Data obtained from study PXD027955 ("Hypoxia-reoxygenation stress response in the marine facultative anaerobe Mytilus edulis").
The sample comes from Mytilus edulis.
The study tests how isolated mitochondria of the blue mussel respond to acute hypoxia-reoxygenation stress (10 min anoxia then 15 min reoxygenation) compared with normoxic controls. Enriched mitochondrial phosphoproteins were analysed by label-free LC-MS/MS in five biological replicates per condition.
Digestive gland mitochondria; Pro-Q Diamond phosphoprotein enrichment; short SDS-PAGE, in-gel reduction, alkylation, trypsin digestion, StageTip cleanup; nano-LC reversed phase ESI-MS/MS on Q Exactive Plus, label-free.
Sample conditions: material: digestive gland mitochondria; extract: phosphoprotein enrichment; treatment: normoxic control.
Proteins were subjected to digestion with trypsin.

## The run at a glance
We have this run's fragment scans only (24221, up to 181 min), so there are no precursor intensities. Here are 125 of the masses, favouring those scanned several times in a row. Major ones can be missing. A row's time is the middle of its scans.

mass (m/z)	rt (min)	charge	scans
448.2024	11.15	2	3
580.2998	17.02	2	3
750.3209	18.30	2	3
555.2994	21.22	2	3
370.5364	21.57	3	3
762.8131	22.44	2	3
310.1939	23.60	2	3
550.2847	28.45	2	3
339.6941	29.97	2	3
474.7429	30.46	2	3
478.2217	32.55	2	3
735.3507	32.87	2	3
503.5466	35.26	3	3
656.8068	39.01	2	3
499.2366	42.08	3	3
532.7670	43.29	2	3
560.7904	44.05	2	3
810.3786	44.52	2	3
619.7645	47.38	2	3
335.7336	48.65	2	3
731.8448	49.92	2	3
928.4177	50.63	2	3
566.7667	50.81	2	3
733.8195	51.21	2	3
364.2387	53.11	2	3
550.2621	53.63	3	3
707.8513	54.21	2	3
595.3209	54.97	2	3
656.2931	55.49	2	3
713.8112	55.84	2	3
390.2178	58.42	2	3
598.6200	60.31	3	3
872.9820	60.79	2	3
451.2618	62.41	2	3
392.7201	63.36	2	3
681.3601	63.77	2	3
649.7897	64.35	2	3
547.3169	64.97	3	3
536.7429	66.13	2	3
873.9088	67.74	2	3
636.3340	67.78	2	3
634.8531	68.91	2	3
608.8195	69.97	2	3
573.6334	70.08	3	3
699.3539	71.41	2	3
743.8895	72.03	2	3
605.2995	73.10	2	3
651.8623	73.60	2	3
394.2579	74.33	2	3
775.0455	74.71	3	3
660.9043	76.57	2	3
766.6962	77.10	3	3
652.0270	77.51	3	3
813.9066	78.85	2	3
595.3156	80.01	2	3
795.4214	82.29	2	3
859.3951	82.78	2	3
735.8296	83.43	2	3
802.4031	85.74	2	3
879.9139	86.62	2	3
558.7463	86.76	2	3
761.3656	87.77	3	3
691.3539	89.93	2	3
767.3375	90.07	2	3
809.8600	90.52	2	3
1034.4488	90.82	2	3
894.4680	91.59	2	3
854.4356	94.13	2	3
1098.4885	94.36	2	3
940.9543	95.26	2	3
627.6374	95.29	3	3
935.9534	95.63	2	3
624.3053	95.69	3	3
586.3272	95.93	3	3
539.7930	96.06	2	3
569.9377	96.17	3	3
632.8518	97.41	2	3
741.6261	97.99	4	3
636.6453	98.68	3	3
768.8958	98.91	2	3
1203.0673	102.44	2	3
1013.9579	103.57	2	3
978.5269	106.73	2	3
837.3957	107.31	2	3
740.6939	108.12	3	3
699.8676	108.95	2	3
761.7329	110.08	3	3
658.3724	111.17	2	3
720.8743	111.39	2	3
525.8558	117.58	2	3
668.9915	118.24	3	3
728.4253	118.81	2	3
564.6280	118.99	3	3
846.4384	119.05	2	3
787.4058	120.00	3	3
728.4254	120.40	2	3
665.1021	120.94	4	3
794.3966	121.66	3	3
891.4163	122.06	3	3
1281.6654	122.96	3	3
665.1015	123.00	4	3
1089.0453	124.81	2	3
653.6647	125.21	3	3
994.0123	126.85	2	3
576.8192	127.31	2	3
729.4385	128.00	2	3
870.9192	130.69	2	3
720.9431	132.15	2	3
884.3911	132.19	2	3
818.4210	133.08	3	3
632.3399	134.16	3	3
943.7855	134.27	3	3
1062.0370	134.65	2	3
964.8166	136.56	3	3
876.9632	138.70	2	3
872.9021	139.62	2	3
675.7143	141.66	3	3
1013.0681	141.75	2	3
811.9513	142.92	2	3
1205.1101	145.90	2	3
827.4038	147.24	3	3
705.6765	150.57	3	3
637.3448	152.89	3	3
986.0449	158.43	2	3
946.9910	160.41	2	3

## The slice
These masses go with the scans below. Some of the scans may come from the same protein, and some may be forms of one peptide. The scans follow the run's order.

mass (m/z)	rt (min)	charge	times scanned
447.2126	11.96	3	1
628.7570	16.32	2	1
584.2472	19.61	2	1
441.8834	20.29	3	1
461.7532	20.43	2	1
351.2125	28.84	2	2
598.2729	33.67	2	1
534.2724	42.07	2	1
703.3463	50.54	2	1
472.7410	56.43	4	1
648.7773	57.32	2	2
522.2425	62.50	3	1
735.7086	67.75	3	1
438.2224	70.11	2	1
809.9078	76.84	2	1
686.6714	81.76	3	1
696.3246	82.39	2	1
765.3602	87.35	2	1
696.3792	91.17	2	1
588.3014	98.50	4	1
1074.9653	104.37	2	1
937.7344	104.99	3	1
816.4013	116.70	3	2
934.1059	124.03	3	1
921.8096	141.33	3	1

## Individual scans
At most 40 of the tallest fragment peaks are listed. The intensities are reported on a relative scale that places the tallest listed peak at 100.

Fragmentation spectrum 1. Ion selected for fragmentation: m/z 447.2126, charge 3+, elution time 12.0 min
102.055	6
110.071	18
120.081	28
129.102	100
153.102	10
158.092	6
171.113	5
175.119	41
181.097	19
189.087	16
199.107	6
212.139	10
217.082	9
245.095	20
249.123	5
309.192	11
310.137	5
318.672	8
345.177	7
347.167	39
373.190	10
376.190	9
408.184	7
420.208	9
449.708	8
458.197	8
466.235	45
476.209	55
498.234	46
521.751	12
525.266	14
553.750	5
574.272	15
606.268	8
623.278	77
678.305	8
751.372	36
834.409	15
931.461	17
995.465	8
Putative peptide: KSEPM[Oxidation]KFEGDR [0.90]
Annotation:
102.055	6	E immonium
110.071	18	n/a
120.081	28	F immonium
129.102	100	n/a
153.102	10	n/a
158.092	6	y(1)-NH3
171.113	5	n/a
175.119	41	y(1)
181.097	19	n/a
189.087	16	internal SE-CO
199.107	6	b(2)-NH3
212.139	10	n/a
217.082	9	internal SE
245.095	20	internal PM[Oxidation]
249.123	5	n/a
309.192	11	n/a
310.137	5	n/a
318.672	8	n/a
345.177	7	b(3)
347.167	39	y(3)
373.190	10	internal PM[Oxidation]K
376.190	9	y(6)^2+
408.184	7	n/a
420.208	9	n/a
449.708	8	y(7)^2+
458.197	8	y(4)-H2O
466.235	45	y(8)-CH4SO^2+
476.209	55	y(4)
498.234	46	y(8)^2+
521.751	12	n/a
525.266	14	b(5)-CH4SO
553.750	5	y(9)-H2O^2+
574.272	15	y(10)-CH4SO^2+
606.268	8	y(10)^2+
623.278	77	y(5)
678.305	8	n/a
751.372	36	y(6)
834.409	15	y(7)-CH4SO
931.461	17	y(8)-CH4SO
995.465	8	y(8)

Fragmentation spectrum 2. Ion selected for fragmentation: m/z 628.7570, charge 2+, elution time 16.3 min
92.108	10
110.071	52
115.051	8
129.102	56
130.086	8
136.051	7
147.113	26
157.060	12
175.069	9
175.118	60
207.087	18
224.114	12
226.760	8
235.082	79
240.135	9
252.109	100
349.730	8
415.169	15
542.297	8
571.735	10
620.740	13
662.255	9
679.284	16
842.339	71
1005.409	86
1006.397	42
Putative peptide: NHYYQC[Carbamidomethyl]TDR [0.99]
Annotation:
92.108	10	n/a
110.071	52	H immonium
115.051	8	n/a
129.102	56	n/a
130.086	8	n/a
136.051	7	n/a
147.113	26	n/a
157.060	12	n/a
175.069	9	n/a
175.118	60	y(1)
207.087	18	n/a
224.114	12	a(2)
226.760	8	n/a
235.082	79	b(2)-NH3
240.135	9	n/a
252.109	100	b(2)
349.730	8	n/a
415.169	15	b(3)
542.297	8	n/a
571.735	10	y(8)^2+
620.740	13	n/a
662.255	9	y(5)-NH3
679.284	16	y(5)
842.339	71	y(6)
1005.409	86	y(7)
1006.397	42	n/a

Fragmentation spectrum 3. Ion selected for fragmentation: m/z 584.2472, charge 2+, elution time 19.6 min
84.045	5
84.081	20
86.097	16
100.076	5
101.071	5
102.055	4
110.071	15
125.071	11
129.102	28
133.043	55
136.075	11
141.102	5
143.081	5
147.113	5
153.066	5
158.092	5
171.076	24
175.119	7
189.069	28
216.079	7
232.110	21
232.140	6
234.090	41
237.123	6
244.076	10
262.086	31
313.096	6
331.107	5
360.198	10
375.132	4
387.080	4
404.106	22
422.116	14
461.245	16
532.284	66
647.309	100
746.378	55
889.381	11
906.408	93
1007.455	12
Putative peptide: C[Carbamidomethyl]TC[Carbamidomethyl]VDATQGR [0.99]
Annotation:
84.045	5	Q-NH3 immonium
84.081	20	n/a
86.097	16	n/a
100.076	5	n/a
101.071	5	Q immonium
102.055	4	n/a
110.071	15	n/a
125.071	11	n/a
129.102	28	n/a
133.043	55	a(1)
136.075	11	n/a
141.102	5	n/a
143.081	5	n/a
147.113	5	n/a
153.066	5	n/a
158.092	5	y(1)-NH3
171.076	24	n/a
175.119	7	y(1)
189.069	28	n/a
216.079	7	n/a
232.110	21	n/a
232.140	6	y(2)
234.090	41	a(2)
237.123	6	n/a
244.076	10	b(2)-H2O
262.086	31	b(2)
313.096	6	n/a
331.107	5	n/a
360.198	10	y(3)
375.132	4	internal C[Carbamidomethyl]VD
387.080	4	n/a
404.106	22	b(3)-H2O
422.116	14	b(3)
461.245	16	y(4)
532.284	66	y(5)
647.309	100	y(6)
746.378	55	y(7)
889.381	11	y(8)-NH3
906.408	93	y(8)
1007.455	12	y(9)

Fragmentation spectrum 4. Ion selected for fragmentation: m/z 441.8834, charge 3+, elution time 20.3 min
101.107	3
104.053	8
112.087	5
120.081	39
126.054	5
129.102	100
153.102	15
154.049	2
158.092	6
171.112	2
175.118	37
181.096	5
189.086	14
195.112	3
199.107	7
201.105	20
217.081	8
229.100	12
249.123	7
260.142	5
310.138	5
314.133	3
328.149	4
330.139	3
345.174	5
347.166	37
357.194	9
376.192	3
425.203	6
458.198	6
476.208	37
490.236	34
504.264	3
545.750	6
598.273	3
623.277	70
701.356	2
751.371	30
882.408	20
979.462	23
Against scan 1, the neutral mass is about 15.99 Da lighter. Shared peaks include that scan's b(3), y(1), y(3), y(4), y(5), y(6) and y(6)^2+. Shifted by that mass, divided by the ion's charge: scan 1's y(8) to 979.46, y(8)^2+ to 490.24, y(10)^2+ to 598.27.
Putative peptide: KSEPMKFEGDR [0.99]
Annotation:
101.107	3	a(1)
104.053	8	M immonium
112.087	5	R-NH3 immonium
120.081	39	F immonium
126.054	5	n/a
129.102	100	n/a
153.102	15	n/a
154.049	2	n/a
158.092	6	y(1)-NH3
171.112	2	n/a
175.118	37	y(1)
181.096	5	n/a
189.086	14	internal SE-CO
195.112	3	n/a
199.107	7	b(2)-NH3
201.105	20	internal PM-CO
217.081	8	internal SE
229.100	12	internal PM
249.123	7	n/a
260.142	5	internal MK
310.138	5	n/a
314.133	3	internal SEP
328.149	4	b(3)-NH3
330.139	3	y(3)-NH3
345.174	5	b(3)
347.166	37	y(3)
357.194	9	internal PMK
376.192	3	y(6)^2+
425.203	6	b(4)-NH3
458.198	6	y(4)-H2O
476.208	37	y(4)
490.236	34	y(8)^2+
504.264	3	internal PMKF
545.750	6	y(9)-H2O^2+
598.273	3	y(10)^2+
623.277	70	y(5)
701.356	2	b(6)
751.371	30	y(6)
882.408	20	y(7)
979.462	23	y(8)

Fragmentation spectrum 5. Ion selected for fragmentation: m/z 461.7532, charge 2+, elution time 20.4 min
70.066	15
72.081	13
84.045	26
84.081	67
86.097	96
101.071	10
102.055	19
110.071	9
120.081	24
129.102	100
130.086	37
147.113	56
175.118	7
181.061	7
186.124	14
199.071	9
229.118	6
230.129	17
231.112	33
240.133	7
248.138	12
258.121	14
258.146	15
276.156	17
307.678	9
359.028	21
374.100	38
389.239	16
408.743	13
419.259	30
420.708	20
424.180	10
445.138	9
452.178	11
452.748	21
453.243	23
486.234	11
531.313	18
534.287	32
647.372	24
Putative peptide: QFLDSGKK [0.98]
Annotation:
70.066	15	n/a
72.081	13	n/a
84.045	26	Q-NH3 immonium
84.081	67	K-NH3 immonium
86.097	96	L/I immonium
101.071	10	a(1)
102.055	19	n/a
110.071	9	n/a
120.081	24	F immonium
129.102	100	y(1)-H2O
130.086	37	y(1)-NH3
147.113	56	y(1)
175.118	7	n/a
181.061	7	n/a
186.124	14	internal GK
199.071	9	n/a
229.118	6	internal LD
230.129	17	n/a
231.112	33	n/a
240.133	7	n/a
248.138	12	a(2)
258.121	14	b(2)-H2O
258.146	15	n/a
276.156	17	n/a
307.678	9	n/a
359.028	21	n/a
374.100	38	n/a
389.239	16	n/a
408.743	13	n/a
419.259	30	y(4)
420.708	20	n/a
424.180	10	n/a
445.138	9	n/a
452.178	11	n/a
452.748	21	prec-H2O^2+
453.243	23	prec-NH3^2+
486.234	11	b(4)-H2O
531.313	18	n/a
534.287	32	y(5)
647.372	24	y(6)

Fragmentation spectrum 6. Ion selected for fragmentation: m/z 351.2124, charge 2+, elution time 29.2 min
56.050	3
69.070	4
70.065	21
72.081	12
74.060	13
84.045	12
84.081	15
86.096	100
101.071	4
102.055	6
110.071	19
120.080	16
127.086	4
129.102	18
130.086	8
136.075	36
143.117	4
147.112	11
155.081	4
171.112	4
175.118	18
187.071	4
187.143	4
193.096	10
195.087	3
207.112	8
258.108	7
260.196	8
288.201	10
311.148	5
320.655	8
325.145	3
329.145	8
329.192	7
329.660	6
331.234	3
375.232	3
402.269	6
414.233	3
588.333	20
Putative peptide: LGEAALK [0.99]
Annotation:
56.050	3	n/a
69.070	4	n/a
70.065	21	n/a
72.081	12	n/a
74.060	13	n/a
84.045	12	E-H2O immonium
84.081	15	K-NH3 immonium
86.096	100	L/I immonium
101.071	4	n/a
102.055	6	E immonium
110.071	19	n/a
120.080	16	n/a
127.086	4	n/a
129.102	18	y(1)-H2O
130.086	8	y(1)-NH3
136.075	36	n/a
143.117	4	a(2)
147.112	11	y(1)
155.081	4	n/a
171.112	4	b(2)
175.118	18	n/a
187.071	4	n/a
187.143	4	n/a
193.096	10	n/a
195.087	3	n/a
207.112	8	n/a
258.108	7	internal GEA
260.196	8	y(2)
288.201	10	n/a
311.148	5	n/a
320.655	8	n/a
325.145	3	n/a
329.145	8	internal GEAA
329.192	7	n/a
329.660	6	n/a
331.234	3	y(3)
375.232	3	n/a
402.269	6	y(4)
414.233	3	n/a
588.333	20	y(6)

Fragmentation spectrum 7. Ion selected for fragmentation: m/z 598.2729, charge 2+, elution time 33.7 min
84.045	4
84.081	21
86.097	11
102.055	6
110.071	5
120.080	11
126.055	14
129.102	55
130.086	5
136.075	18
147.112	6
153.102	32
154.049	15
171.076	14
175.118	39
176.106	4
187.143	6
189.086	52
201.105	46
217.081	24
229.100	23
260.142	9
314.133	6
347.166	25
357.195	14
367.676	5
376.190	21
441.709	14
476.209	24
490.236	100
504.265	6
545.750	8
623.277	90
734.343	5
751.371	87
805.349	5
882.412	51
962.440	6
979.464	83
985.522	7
Against scan 4, the neutral mass is about 128.10 Da lighter. The peaks in common include scan 4's y(3), y(4), y(5), y(6), y(6)^2+, y(7), y(8) and y(8)^2+. Shifted by that mass: scan 4's b(3) to 217.08 (b(2) here).
Putative peptide: SEPMKFEGDR [0.99]
Annotation:
84.045	4	E-H2O immonium
84.081	21	K-NH3 immonium
86.097	11	n/a
102.055	6	E immonium
110.071	5	n/a
120.080	11	F immonium
126.055	14	n/a
129.102	55	n/a
130.086	5	n/a
136.075	18	n/a
147.112	6	n/a
153.102	32	n/a
154.049	15	n/a
171.076	14	n/a
175.118	39	y(1)
176.106	4	n/a
187.143	6	n/a
189.086	52	a(2)
201.105	46	internal PM-CO
217.081	24	b(2)
229.100	23	internal PM
260.142	9	internal MK
314.133	6	b(3)
347.166	25	y(3)
357.195	14	internal PMK
367.676	5	y(6)-NH3^2+
376.190	21	y(6)^2+
441.709	14	y(7)^2+
476.209	24	y(4)
490.236	100	y(8)^2+
504.265	6	internal PMKF
545.750	8	y(9)-H2O^2+
623.277	90	y(5)
734.343	5	y(6)-NH3
751.371	87	y(6)
805.349	5	n/a
882.412	51	y(7)
962.440	6	y(8)-NH3
979.464	83	y(8)
985.522	7	n/a

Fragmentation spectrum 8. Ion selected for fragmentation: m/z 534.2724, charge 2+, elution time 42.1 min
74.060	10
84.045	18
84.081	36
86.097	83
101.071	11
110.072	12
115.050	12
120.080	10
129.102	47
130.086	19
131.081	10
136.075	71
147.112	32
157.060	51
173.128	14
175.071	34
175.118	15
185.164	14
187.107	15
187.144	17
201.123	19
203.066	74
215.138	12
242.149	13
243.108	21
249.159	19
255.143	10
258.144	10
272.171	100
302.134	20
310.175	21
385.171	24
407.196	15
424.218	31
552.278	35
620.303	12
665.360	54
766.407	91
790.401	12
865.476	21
Putative peptide: SDVTIQNYK [0.99]
Annotation:
74.060	10	T immonium
84.045	18	Q-NH3 immonium
84.081	36	K-NH3 immonium
86.097	83	L/I immonium
101.071	11	Q immonium
110.072	12	n/a
115.050	12	n/a
120.080	10	n/a
129.102	47	y(1)-H2O
130.086	19	y(1)-NH3
131.081	10	n/a
136.075	71	Y immonium
147.112	32	y(1)
157.060	51	n/a
173.128	14	internal VT-CO
175.071	34	a(2)
175.118	15	n/a
185.164	14	n/a
187.107	15	n/a
187.144	17	internal TI-CO
201.123	19	internal VT
203.066	74	b(2)
215.138	12	internal TI
242.149	13	internal IQ
243.108	21	internal QN
249.159	19	n/a
255.143	10	n/a
258.144	10	n/a
272.171	100	n/a
302.134	20	b(3)
310.175	21	y(2)
385.171	24	b(4)-H2O
407.196	15	y(3)-NH3
424.218	31	y(3)
552.278	35	y(4)
620.303	12	n/a
665.360	54	y(5)
766.407	91	y(6)
790.401	12	n/a
865.476	21	y(7)

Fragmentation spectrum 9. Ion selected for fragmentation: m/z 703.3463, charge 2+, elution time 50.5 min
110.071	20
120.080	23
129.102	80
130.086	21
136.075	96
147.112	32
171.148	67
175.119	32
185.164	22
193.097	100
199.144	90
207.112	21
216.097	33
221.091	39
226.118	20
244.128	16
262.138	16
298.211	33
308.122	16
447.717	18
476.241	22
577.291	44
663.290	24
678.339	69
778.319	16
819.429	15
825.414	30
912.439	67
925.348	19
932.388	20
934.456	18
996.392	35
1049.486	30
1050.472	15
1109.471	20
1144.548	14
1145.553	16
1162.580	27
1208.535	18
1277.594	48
Putative peptide: KDIDDEN[Deamidated]LVSTR [0.80]
Annotation:
110.071	20	n/a
120.080	23	n/a
129.102	80	n/a
130.086	21	n/a
136.075	96	n/a
147.112	32	n/a
171.148	67	n/a
175.119	32	y(1)
185.164	22	n/a
193.097	100	n/a
199.144	90	n/a
207.112	21	n/a
216.097	33	n/a
221.091	39	n/a
226.118	20	b(2)-H2O
244.128	16	b(2)
262.138	16	n/a
298.211	33	n/a
308.122	16	n/a
447.717	18	n/a
476.241	22	n/a
577.291	44	n/a
663.290	24	n/a
678.339	69	n/a
778.319	16	n/a
819.429	15	y(7)
825.414	30	n/a
912.439	67	n/a
925.348	19	n/a
932.388	20	n/a
934.456	18	y(8)
996.392	35	n/a
1049.486	30	y(9)
1050.472	15	n/a
1109.471	20	n/a
1144.548	14	y(10)-H2O
1145.553	16	y(10)-NH3
1162.580	27	y(10)
1208.535	18	n/a
1277.594	48	y(11)

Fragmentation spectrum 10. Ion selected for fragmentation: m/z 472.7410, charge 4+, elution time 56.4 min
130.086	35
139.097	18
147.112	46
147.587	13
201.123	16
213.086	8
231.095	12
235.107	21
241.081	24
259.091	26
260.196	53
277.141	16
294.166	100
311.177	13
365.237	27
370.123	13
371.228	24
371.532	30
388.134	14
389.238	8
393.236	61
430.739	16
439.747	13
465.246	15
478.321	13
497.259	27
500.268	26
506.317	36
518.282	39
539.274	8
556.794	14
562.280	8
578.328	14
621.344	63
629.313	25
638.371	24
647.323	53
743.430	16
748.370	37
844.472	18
Putative peptide: unidentified

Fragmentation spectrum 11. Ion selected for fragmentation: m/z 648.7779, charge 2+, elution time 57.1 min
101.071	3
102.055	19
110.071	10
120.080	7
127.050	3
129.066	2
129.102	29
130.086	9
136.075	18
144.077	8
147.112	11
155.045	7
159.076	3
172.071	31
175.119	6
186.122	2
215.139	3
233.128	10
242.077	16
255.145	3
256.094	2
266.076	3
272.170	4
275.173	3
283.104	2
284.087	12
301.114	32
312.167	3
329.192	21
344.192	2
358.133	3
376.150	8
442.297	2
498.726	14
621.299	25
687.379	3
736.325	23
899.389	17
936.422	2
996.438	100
Putative peptide: NGEPYDYEGPR [0.99]
Annotation:
101.071	3	n/a
102.055	19	E immonium
110.071	10	n/a
120.080	7	n/a
127.050	3	n/a
129.066	2	n/a
129.102	29	n/a
130.086	9	n/a
136.075	18	Y immonium
144.077	8	a(2)
147.112	11	n/a
155.045	7	b(2)-NH3
159.076	3	n/a
172.071	31	b(2)
175.119	6	y(1)
186.122	2	n/a
215.139	3	n/a
233.128	10	n/a
242.077	16	n/a
255.145	3	y(2)-NH3
256.094	2	n/a
266.076	3	n/a
272.170	4	y(2)
275.173	3	n/a
283.104	2	b(3)-H2O
284.087	12	b(3)-NH3
301.114	32	b(3)
312.167	3	y(3)-NH3
329.192	21	y(3)
344.192	2	n/a
358.133	3	n/a
376.150	8	internal PYD
442.297	2	n/a
498.726	14	y(8)^2+
621.299	25	y(5)
687.379	3	n/a
736.325	23	y(6)
899.389	17	y(7)
936.422	2	n/a
996.438	100	y(8)

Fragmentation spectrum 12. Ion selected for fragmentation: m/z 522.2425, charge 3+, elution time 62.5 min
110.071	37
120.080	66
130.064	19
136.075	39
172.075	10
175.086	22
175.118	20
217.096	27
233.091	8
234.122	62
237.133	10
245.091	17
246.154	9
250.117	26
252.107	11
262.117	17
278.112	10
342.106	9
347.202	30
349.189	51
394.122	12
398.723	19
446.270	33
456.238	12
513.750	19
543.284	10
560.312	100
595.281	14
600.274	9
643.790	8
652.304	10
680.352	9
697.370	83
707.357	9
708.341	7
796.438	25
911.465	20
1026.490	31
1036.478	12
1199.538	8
Putative peptide: NFNYDDVHNVTAR [0.99]
Annotation:
110.071	37	H immonium
120.080	66	F immonium
130.064	19	n/a
136.075	39	Y immonium
172.075	10	n/a
175.086	22	n/a
175.118	20	y(1)
217.096	27	n/a
233.091	8	n/a
234.122	62	a(2)
237.133	10	internal VH
245.091	17	b(2)-NH3
246.154	9	y(2)
250.117	26	internal NY-CO
252.107	11	internal HN
262.117	17	b(2)
278.112	10	internal NY
342.106	9	n/a
347.202	30	y(3)
349.189	51	y(6)^2+
394.122	12	internal YDD
398.723	19	y(7)^2+
446.270	33	y(4)
456.238	12	y(8)^2+
513.750	19	y(9)^2+
543.284	10	y(5)-NH3
560.312	100	y(5)
595.281	14	y(10)^2+
600.274	9	n/a
643.790	8	y(11)-NH3^2+
652.304	10	y(11)^2+
680.352	9	n/a
697.370	83	y(6)
707.357	9	n/a
708.341	7	n/a
796.438	25	y(7)
911.465	20	y(8)
1026.490	31	y(9)
1036.478	12	n/a
1199.538	8	n/a

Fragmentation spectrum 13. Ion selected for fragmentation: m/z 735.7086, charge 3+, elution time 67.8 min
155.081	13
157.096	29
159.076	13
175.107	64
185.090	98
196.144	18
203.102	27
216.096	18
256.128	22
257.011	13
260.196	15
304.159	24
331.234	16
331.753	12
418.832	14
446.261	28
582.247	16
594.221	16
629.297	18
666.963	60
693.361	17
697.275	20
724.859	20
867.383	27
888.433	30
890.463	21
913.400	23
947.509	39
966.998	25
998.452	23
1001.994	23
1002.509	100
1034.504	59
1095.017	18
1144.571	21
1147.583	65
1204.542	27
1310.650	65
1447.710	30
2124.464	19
Putative peptide: TTAGVTNIHYISGGTNTADALK [0.90]
Annotation:
155.081	13	n/a
157.096	29	internal GV
159.076	13	internal GT
175.107	64	a(2)
185.090	98	b(2)-H2O
196.144	18	n/a
203.102	27	b(2)
216.096	18	internal TN
256.128	22	b(3)-H2O
257.011	13	n/a
260.196	15	y(2)
304.159	24	n/a
331.234	16	y(3)
331.753	12	n/a
418.832	14	n/a
446.261	28	y(4)
582.247	16	n/a
594.221	16	n/a
629.297	18	n/a
666.963	60	n/a
693.361	17	n/a
697.275	20	n/a
724.859	20	n/a
867.383	27	n/a
888.433	30	y(17)^2+
890.463	21	y(9)
913.400	23	n/a
947.509	39	n/a
966.998	25	n/a
998.452	23	n/a
1001.994	23	y(20)^2+
1002.509	100	n/a
1034.504	59	y(11)
1095.017	18	n/a
1144.571	21	n/a
1147.583	65	y(12)
1204.542	27	n/a
1310.650	65	y(13)
1447.710	30	y(14)
2124.464	19	n/a

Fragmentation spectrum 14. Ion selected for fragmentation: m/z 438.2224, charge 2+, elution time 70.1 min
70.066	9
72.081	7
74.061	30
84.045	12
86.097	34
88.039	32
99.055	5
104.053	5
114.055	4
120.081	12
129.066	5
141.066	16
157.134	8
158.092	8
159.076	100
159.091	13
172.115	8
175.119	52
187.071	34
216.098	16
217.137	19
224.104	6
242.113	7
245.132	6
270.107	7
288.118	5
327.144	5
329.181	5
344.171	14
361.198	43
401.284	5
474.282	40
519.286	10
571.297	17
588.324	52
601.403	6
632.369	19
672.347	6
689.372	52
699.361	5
Putative peptide: DATNLWR [0.98]
Annotation:
70.066	9	n/a
72.081	7	n/a
74.061	30	T immonium
84.045	12	n/a
86.097	34	L/I immonium
88.039	32	a(1)
99.055	5	n/a
104.053	5	n/a
114.055	4	n/a
120.081	12	n/a
129.066	5	n/a
141.066	16	n/a
157.134	8	n/a
158.092	8	y(1)-NH3
159.076	100	a(2)
159.091	13	W immonium
172.115	8	n/a
175.119	52	y(1)
187.071	34	b(2)
216.098	16	internal TN
217.137	19	n/a
224.104	6	n/a
242.113	7	n/a
245.132	6	n/a
270.107	7	b(3)-H2O
288.118	5	b(3)
327.144	5	n/a
329.181	5	internal TNL
344.171	14	y(2)-NH3
361.198	43	y(2)
401.284	5	n/a
474.282	40	y(3)
519.286	10	n/a
571.297	17	y(4)-NH3
588.324	52	y(4)
601.403	6	n/a
632.369	19	n/a
672.347	6	y(5)-NH3
689.372	52	y(5)
699.361	5	n/a

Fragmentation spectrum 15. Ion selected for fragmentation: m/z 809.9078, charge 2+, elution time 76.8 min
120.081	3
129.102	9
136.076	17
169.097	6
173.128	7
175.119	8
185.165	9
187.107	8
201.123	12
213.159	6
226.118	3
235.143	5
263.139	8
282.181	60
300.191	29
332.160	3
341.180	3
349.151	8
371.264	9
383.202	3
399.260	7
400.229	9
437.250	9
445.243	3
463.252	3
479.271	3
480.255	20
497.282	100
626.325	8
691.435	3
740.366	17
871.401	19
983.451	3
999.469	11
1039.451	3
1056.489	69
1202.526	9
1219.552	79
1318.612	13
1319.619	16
Putative peptide: no confident match
Several fragments fit a peptide of similar m/z: VSLVYGQMNEPPGAR (2+, m/z 809.41): y(1) 175.12, b(2) 187.11, b(3) 300.19, b(4) 399.26, y(4) 400.23, y(5) 497.28, y(6) 626.33, y(7) 740.37, y(9) 999.47, y(10) 1056.49, y(11) 1219.55

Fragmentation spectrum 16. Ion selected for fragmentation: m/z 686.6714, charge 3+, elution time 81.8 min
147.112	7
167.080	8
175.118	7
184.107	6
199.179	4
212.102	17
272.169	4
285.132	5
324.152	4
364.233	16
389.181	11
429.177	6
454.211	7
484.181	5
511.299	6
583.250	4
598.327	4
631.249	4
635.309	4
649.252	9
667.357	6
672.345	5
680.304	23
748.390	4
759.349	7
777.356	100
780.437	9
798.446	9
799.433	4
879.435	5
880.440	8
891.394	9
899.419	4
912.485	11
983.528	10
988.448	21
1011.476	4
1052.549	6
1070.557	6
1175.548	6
Putative peptide: LLHFSSLNASPNPPEC[Carbamidomethyl]FK [0.90]
Annotation:
147.112	7	y(1)
167.080	8	n/a
175.118	7	n/a
184.107	6	internal PN-CO
199.179	4	a(2)
212.102	17	internal PN
272.169	4	n/a
285.132	5	internal HF
324.152	4	internal PPE
364.233	16	b(3)
389.181	11	y(6)^2+
429.177	6	n/a
454.211	7	y(3)
484.181	5	internal PPEC[Carbamidomethyl]
511.299	6	b(4)
583.250	4	y(4)
598.327	4	b(5)
631.249	4	internal PPEC[Carbamidomethyl]F
635.309	4	n/a
649.252	9	n/a
667.357	6	b(6)-H2O
672.345	5	n/a
680.304	23	y(5)
748.390	4	n/a
759.349	7	y(6)-H2O
777.356	100	y(6)
780.437	9	b(7)-H2O
798.446	9	b(7)
799.433	4	n/a
879.435	5	n/a
880.440	8	n/a
891.394	9	y(7)
899.419	4	n/a
912.485	11	b(8)
983.528	10	b(9)
988.448	21	y(8)
1011.476	4	n/a
1052.549	6	b(10)-H2O
1070.557	6	b(10)
1175.548	6	n/a

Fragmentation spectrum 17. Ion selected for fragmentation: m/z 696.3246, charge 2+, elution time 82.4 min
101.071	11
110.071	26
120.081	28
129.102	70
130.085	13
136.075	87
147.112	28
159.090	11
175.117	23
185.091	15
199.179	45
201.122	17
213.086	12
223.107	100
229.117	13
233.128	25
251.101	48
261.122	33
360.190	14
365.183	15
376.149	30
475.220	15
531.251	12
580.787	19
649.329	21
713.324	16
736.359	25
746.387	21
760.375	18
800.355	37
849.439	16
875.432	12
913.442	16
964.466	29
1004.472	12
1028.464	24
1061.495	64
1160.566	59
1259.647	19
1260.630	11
Putative peptide: SYIDLSGYQM[Oxidation]AK [0.90]
Annotation:
101.071	11	Q immonium
110.071	26	n/a
120.081	28	n/a
129.102	70	y(1)-H2O
130.085	13	y(1)-NH3
136.075	87	Y immonium
147.112	28	y(1)
159.090	11	n/a
175.117	23	n/a
185.091	15	n/a
199.179	45	n/a
201.122	17	y(2)-NH3
213.086	12	n/a
223.107	100	a(2)
229.117	13	n/a
233.128	25	n/a
251.101	48	b(2)
261.122	33	n/a
360.190	14	n/a
365.183	15	y(3)
376.149	30	n/a
475.220	15	n/a
531.251	12	n/a
580.787	19	n/a
649.329	21	y(6)-CH4SO
713.324	16	y(6)
736.359	25	y(7)-CH4SO
746.387	21	n/a
760.375	18	n/a
800.355	37	y(7)
849.439	16	y(8)-CH4SO
875.432	12	n/a
913.442	16	y(8)
964.466	29	y(9)-CH4SO
1004.472	12	n/a
1028.464	24	y(9)
1061.495	64	n/a
1160.566	59	n/a
1259.647	19	n/a
1260.630	11	n/a

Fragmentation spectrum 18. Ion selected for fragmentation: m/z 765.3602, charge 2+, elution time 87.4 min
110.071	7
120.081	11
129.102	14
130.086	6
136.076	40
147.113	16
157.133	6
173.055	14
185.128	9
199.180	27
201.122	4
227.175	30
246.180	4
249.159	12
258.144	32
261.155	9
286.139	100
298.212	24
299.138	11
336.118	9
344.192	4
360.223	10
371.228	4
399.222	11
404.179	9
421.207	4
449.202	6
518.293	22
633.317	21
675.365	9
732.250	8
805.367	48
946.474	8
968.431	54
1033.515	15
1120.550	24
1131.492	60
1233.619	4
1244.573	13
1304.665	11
Putative peptide: DGLIYYGDDGTNVK [0.99]
Annotation:
110.071	7	n/a
120.081	11	n/a
129.102	14	y(1)-H2O
130.086	6	y(1)-NH3
136.076	40	Y immonium
147.113	16	y(1)
157.133	6	n/a
173.055	14	b(2)
185.128	9	n/a
199.180	27	internal LI-CO
201.122	4	n/a
227.175	30	internal LI
246.180	4	y(2)
249.159	12	n/a
258.144	32	a(3)
261.155	9	n/a
286.139	100	b(3)
298.212	24	n/a
299.138	11	n/a
336.118	9	internal YGD
344.192	4	n/a
360.223	10	y(3)
371.228	4	a(4)
399.222	11	b(4)
404.179	9	n/a
421.207	4	n/a
449.202	6	n/a
518.293	22	y(5)
633.317	21	y(6)
675.365	9	n/a
732.250	8	n/a
805.367	48	y(8)
946.474	8	n/a
968.431	54	y(9)
1033.515	15	n/a
1120.550	24	n/a
1131.492	60	y(10)
1233.619	4	n/a
1244.573	13	y(11)
1304.665	11	n/a

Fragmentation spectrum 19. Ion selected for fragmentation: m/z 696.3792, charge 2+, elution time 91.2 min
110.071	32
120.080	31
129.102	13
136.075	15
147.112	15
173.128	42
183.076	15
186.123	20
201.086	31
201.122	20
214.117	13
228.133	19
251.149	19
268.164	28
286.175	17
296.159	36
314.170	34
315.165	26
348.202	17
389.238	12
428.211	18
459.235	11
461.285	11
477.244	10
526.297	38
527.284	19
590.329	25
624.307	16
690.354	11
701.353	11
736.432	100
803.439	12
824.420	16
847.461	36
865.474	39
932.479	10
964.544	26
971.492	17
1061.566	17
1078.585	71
Putative peptide: [Acetyl]-ASINVEPLHLEK [0.99]
Annotation:
110.071	32	H immonium
120.080	31	n/a
129.102	13	y(1)-H2O
136.075	15	n/a
147.112	15	y(1)
173.128	42	internal SI-CO
183.076	15	b(2)-H2O
186.123	20	internal NV-CO
201.086	31	b(2)
201.122	20	internal SI
214.117	13	internal NV
228.133	19	internal IN
251.149	19	internal LH
268.164	28	n/a
286.175	17	a(3)
296.159	36	b(3)-H2O
314.170	34	b(3)
315.165	26	internal SIN
348.202	17	internal PLH
389.238	12	y(3)
428.211	18	b(4)
459.235	11	n/a
461.285	11	internal PLHL
477.244	10	internal EPLH
526.297	38	y(4)
527.284	19	b(5)
590.329	25	internal PLHLE
624.307	16	n/a
690.354	11	n/a
701.353	11	n/a
736.432	100	y(6)
803.439	12	n/a
824.420	16	n/a
847.461	36	y(7)-H2O
865.474	39	y(7)
932.479	10	n/a
964.544	26	y(8)
971.492	17	n/a
1061.566	17	y(9)-NH3
1078.585	71	y(9)

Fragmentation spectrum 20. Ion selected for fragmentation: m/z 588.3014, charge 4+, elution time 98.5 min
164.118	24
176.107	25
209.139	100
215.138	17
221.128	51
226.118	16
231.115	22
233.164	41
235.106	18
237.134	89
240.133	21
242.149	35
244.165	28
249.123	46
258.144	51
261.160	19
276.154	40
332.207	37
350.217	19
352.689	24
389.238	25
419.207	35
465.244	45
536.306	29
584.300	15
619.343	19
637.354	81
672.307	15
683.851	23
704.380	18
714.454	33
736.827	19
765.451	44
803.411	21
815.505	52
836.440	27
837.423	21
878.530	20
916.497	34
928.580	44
Putative peptide: none found

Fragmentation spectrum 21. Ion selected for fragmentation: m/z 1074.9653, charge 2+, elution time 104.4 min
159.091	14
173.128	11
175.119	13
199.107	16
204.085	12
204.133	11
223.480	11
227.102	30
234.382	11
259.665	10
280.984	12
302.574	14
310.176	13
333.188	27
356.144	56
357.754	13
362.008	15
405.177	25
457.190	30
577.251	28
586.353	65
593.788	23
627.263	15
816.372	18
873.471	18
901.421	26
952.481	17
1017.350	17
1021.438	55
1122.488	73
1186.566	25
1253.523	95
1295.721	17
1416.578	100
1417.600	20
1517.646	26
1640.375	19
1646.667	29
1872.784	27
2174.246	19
Putative peptide: YLPEETYMTTLDDEDTGR [0.99]
Annotation:
159.091	14	n/a
173.128	11	n/a
175.119	13	y(1)
199.107	16	internal PE-CO
204.085	12	n/a
204.133	11	n/a
223.480	11	n/a
227.102	30	internal PE
234.382	11	n/a
259.665	10	n/a
280.984	12	n/a
302.574	14	n/a
310.176	13	n/a
333.188	27	y(3)
356.144	56	internal PEE
357.754	13	n/a
362.008	15	n/a
405.177	25	n/a
457.190	30	internal PEET
577.251	28	y(5)
586.353	65	n/a
593.788	23	n/a
627.263	15	y(11)^2+
816.372	18	n/a
873.471	18	n/a
901.421	26	n/a
952.481	17	n/a
1017.350	17	n/a
1021.438	55	y(9)
1122.488	73	y(10)
1186.566	25	n/a
1253.523	95	y(11)
1295.721	17	n/a
1416.578	100	y(12)
1417.600	20	n/a
1517.646	26	y(13)
1640.375	19	n/a
1646.667	29	y(14)
1872.784	27	y(16)
2174.246	19	n/a

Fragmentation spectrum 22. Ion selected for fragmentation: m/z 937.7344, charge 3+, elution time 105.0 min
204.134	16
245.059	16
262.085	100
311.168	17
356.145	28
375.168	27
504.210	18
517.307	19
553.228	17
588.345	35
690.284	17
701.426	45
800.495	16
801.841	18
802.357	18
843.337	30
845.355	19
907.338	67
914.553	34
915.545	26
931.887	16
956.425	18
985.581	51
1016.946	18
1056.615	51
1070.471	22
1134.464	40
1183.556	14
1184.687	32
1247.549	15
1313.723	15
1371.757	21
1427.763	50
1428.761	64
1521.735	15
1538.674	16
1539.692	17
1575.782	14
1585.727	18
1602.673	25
Putative peptide: NM[Oxidation]LEEFGLGDSPEEINIGC[Carbamidomethyl]HSM[Oxidation]DGK [0.90]
Annotation:
204.134	16	y(2)
245.059	16	b(2)-NH3
262.085	100	b(2)
311.168	17	b(3)-CH4SO
356.145	28	internal PEE
375.168	27	b(3)
504.210	18	b(4)
517.307	19	n/a
553.228	17	y(5)
588.345	35	n/a
690.284	17	y(6)
701.426	45	n/a
800.495	16	n/a
801.841	18	y(14)^2+
802.357	18	n/a
843.337	30	y(8)-CH4SO
845.355	19	y(15)^2+
907.338	67	y(8)
914.553	34	n/a
915.545	26	n/a
931.887	16	n/a
956.425	18	y(9)-CH4SO
985.581	51	n/a
1016.946	18	n/a
1056.615	51	n/a
1070.471	22	y(10)-CH4SO
1134.464	40	y(10)
1183.556	14	y(11)-CH4SO
1184.687	32	n/a
1247.549	15	y(11)
1313.723	15	n/a
1371.757	21	n/a
1427.763	50	n/a
1428.761	64	n/a
1521.735	15	n/a
1538.674	16	n/a
1539.692	17	n/a
1575.782	14	n/a
1585.727	18	n/a
1602.673	25	y(14)

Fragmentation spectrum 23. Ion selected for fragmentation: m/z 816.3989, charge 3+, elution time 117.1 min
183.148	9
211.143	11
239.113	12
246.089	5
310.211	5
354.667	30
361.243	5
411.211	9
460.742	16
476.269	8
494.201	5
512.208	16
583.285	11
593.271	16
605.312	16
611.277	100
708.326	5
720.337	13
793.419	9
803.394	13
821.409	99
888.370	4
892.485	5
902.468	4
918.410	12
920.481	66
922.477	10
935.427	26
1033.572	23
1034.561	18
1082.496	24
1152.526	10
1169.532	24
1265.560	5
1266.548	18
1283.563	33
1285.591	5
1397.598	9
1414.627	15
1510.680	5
Putative peptide: THGTDVPLVLMNSFNTDEDTLK [0.99]
Annotation:
183.148	9	internal PL-CO
211.143	11	internal PL
239.113	12	b(2)
246.089	5	internal MN
310.211	5	internal VPL
354.667	30	b(7)^2+
361.243	5	y(3)
411.211	9	b(8)^2+
460.742	16	b(9)^2+
476.269	8	y(4)
494.201	5	b(5)-H2O
512.208	16	b(5)
583.285	11	a(6)
593.271	16	b(6)-H2O
605.312	16	y(5)
611.277	100	b(6)
708.326	5	b(7)
720.337	13	y(6)
793.419	9	a(8)
803.394	13	b(8)-H2O
821.409	99	b(8)
888.370	4	n/a
892.485	5	a(9)
902.468	4	b(9)-H2O
918.410	12	y(8)-NH3
920.481	66	b(9)
922.477	10	n/a
935.427	26	y(8)
1033.572	23	b(10)
1034.561	18	n/a
1082.496	24	y(9)
1152.526	10	n/a
1169.532	24	y(10)
1265.560	5	y(11)-H2O
1266.548	18	y(11)-NH3
1283.563	33	y(11)
1285.591	5	n/a
1397.598	9	y(12)-NH3
1414.627	15	y(12)
1510.680	5	y(13)-NH3

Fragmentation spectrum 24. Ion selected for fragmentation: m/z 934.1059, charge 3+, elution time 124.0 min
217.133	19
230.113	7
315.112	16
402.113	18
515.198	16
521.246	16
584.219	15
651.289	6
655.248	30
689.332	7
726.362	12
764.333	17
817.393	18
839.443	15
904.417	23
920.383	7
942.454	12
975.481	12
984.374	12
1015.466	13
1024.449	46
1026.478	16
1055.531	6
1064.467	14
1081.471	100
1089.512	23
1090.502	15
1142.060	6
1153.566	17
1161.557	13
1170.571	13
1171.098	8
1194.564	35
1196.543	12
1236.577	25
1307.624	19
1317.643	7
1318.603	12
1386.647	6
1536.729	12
Putative peptide: C[Carbamidomethyl]GPFGAVFRPDNFVFGQSGAGNNWAK [0.90]
Annotation:
217.133	19	n/a
230.113	7	n/a
315.112	16	b(3)
402.113	18	n/a
515.198	16	n/a
521.246	16	n/a
584.219	15	n/a
651.289	6	b(12)-NH3^2+
655.248	30	n/a
689.332	7	y(6)
726.362	12	n/a
764.333	17	n/a
817.393	18	y(8)
839.443	15	n/a
904.417	23	y(9)
920.383	7	n/a
942.454	12	n/a
975.481	12	n/a
984.374	12	n/a
1015.466	13	y(10)-NH3
1024.449	46	n/a
1026.478	16	n/a
1055.531	6	n/a
1064.467	14	n/a
1081.471	100	n/a
1089.512	23	b(10)
1090.502	15	n/a
1142.060	6	n/a
1153.566	17	n/a
1161.557	13	y(22)-NH3^2+
1170.571	13	n/a
1171.098	8	n/a
1194.564	35	n/a
1196.543	12	n/a
1236.577	25	y(12)
1307.624	19	n/a
1317.643	7	y(13)-H2O
1318.603	12	b(12)
1386.647	6	n/a
1536.729	12	n/a

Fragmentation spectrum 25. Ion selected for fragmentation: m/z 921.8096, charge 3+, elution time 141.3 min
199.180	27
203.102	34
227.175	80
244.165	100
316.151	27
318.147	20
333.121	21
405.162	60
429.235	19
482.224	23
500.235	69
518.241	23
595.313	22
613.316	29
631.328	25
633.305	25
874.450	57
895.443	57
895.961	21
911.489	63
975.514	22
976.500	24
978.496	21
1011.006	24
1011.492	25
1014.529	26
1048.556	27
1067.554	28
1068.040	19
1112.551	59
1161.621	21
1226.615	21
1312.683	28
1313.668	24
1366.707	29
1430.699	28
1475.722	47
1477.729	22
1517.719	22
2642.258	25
Putative peptide: TTSDLLIVMSNLYSLHTGALQM[Oxidation]NPK [0.98]
Annotation:
199.180	27	internal LL-CO
203.102	34	b(2)
227.175	80	internal LL
244.165	100	y(2)
316.151	27	internal SDL
318.147	20	internal VMS
333.121	21	internal MSN
405.162	60	b(4)
429.235	19	internal SDLL
482.224	23	n/a
500.235	69	b(5)-H2O
518.241	23	b(5)
595.313	22	n/a
613.316	29	y(11)^2+
631.328	25	b(6)
633.305	25	y(5)
874.450	57	y(8)
895.443	57	y(16)^2+
895.961	21	n/a
911.489	63	y(9)-CH4SO
975.514	22	n/a
976.500	24	n/a
978.496	21	n/a
1011.006	24	n/a
1011.492	25	n/a
1014.529	26	n/a
1048.556	27	y(10)-CH4SO
1067.554	28	n/a
1068.040	19	n/a
1112.551	59	y(10)
1161.621	21	n/a
1226.615	21	n/a
1312.683	28	y(12)
1313.668	24	n/a
1366.707	29	n/a
1430.699	28	n/a
1475.722	47	y(13)
1477.729	22	n/a
1517.719	22	n/a
2642.258	25	n/a

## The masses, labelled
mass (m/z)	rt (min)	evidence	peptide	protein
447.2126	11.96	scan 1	KSEPM[Oxidation]KFEGDR	Protein disulfide-isomerase (A0A8S3RB33)
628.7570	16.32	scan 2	NHYYQC[Carbamidomethyl]TDR	COL6A (A0A8S3QWQ5)
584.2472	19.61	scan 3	C[Carbamidomethyl]TC[Carbamidomethyl]VDATQGR	COL6A (A0A8S3QWQ5)
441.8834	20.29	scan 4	KSEPMKFEGDR	Protein disulfide-isomerase (A0A8S3RB33)
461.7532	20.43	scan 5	QFLDSGKK	UTP--glucose-1-phosphate uridylyltransferase (A0A8S3VF90)
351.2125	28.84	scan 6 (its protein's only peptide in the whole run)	LGEAALK	Very-long-chain (3R)-3-hydroxyacyl-CoA dehydratase (A0A8S3PYZ2) (rests on one peptide)
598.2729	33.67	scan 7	SEPMKFEGDR	Protein disulfide-isomerase (A0A8S3RB33)
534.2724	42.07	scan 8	SDVTIQNYK	NADH dehydrogenase [ubiquinone] 1 alpha subcomplex subunit 9, mitochondrial (A0A8S3R5Y8)
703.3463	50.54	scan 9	KDIDDEN[Deamidated]LVSTR (uncertain)	Uncharacterized protein (A0A8S3UWB9), if the peptide is right
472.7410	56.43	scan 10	not assigned	-
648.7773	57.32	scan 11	NGEPYDYEGPR	Protein disulfide-isomerase (A0A8S3RB33)
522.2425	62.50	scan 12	NFNYDDVHNVTAR	NADH dehydrogenase [ubiquinone] 1 alpha subcomplex subunit 9, mitochondrial (A0A8S3R5Y8)
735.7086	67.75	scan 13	TTAGVTNIHYISGGTNTADALK	COL6A (A0A8S3QWQ5)
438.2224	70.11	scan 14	DATNLWR	Protein disulfide-isomerase (A0A8S3RB33)
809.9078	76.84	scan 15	not assigned	-
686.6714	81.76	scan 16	LLHFSSLNASPNPPEC[Carbamidomethyl]FK	NADH dehydrogenase [ubiquinone] 1 alpha subcomplex subunit 9, mitochondrial (A0A8S3R5Y8)
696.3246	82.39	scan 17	SYIDLSGYQM[Oxidation]AK	SCP2 (A0A8S3UEM4)
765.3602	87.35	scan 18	DGLIYYGDDGTNVK	Uncharacterized protein (A0A8S3UWB9) (or a close relative)
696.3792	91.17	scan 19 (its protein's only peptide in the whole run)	[Acetyl]-ASINVEPLHLEK	Protein lin-7 homolog B (A0A8S3RPJ7) (rests on one peptide)
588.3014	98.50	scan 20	not assigned	-
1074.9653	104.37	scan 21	YLPEETYMTTLDDEDTGR	Uncharacterized protein (A0A8S3UWB9)
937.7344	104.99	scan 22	NM[Oxidation]LEEFGLGDSPEEINIGC[Carbamidomethyl]HSM[Oxidation]DGK	Protein disulfide-isomerase (A0A8S3RB33)
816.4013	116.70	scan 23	THGTDVPLVLMNSFNTDEDTLK	UTP--glucose-1-phosphate uridylyltransferase (A0A8S3VF90)
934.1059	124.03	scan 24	C[Carbamidomethyl]GPFGAVFRPDNFVFGQSGAGNNWAK	Tubulin beta chain (A0A8S3QAI2)
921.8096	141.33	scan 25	TTSDLLIVMSNLYSLHTGALQM[Oxidation]NPK	UTP--glucose-1-phosphate uridylyltransferase (A0A8S3VF90)

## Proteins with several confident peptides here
- Scans 1, 4, 7, 11, 14 and 22: 5 peptides of Protein disulfide-isomerase (MEDL_18638, A0A8S3RB33). These scans cover residues 121-131, 402-408, 433-457 and 584-594 of its 617 residues.
- Scans 2, 3 and 13: 3 peptides of COL6A (MEDL_15812, A0A8S3QWQ5). These scans cover residues 622-643, 1745-1754 and 1840-1848 of its 2382 residues.
- Scans 5, 23 and 25: 3 peptides of UTP--glucose-1-phosphate uridylyltransferase (MEDL_63916, A0A8S3VF90). These scans cover residues 98-119, 182-189 and 339-363 of its 450 residues.
- Scans 8, 12 and 16: 3 peptides of NADH dehydrogenase [ubiquinone] 1 alpha subcomplex subunit 9, mitochondrial (MEDL_16880, A0A8S3R5Y8). These scans cover residues 32-40, 136-148 and 162-179 of its 397 residues.
- Scans 18 and 21: 2 peptides of Uncharacterized protein (MEDL_57532, A0A8S3UWB9). These scans cover residues 431-444 and 494-511 of its 607 residues. 1 of the peptides could also come from a close relative. Scan 9 may belong here too.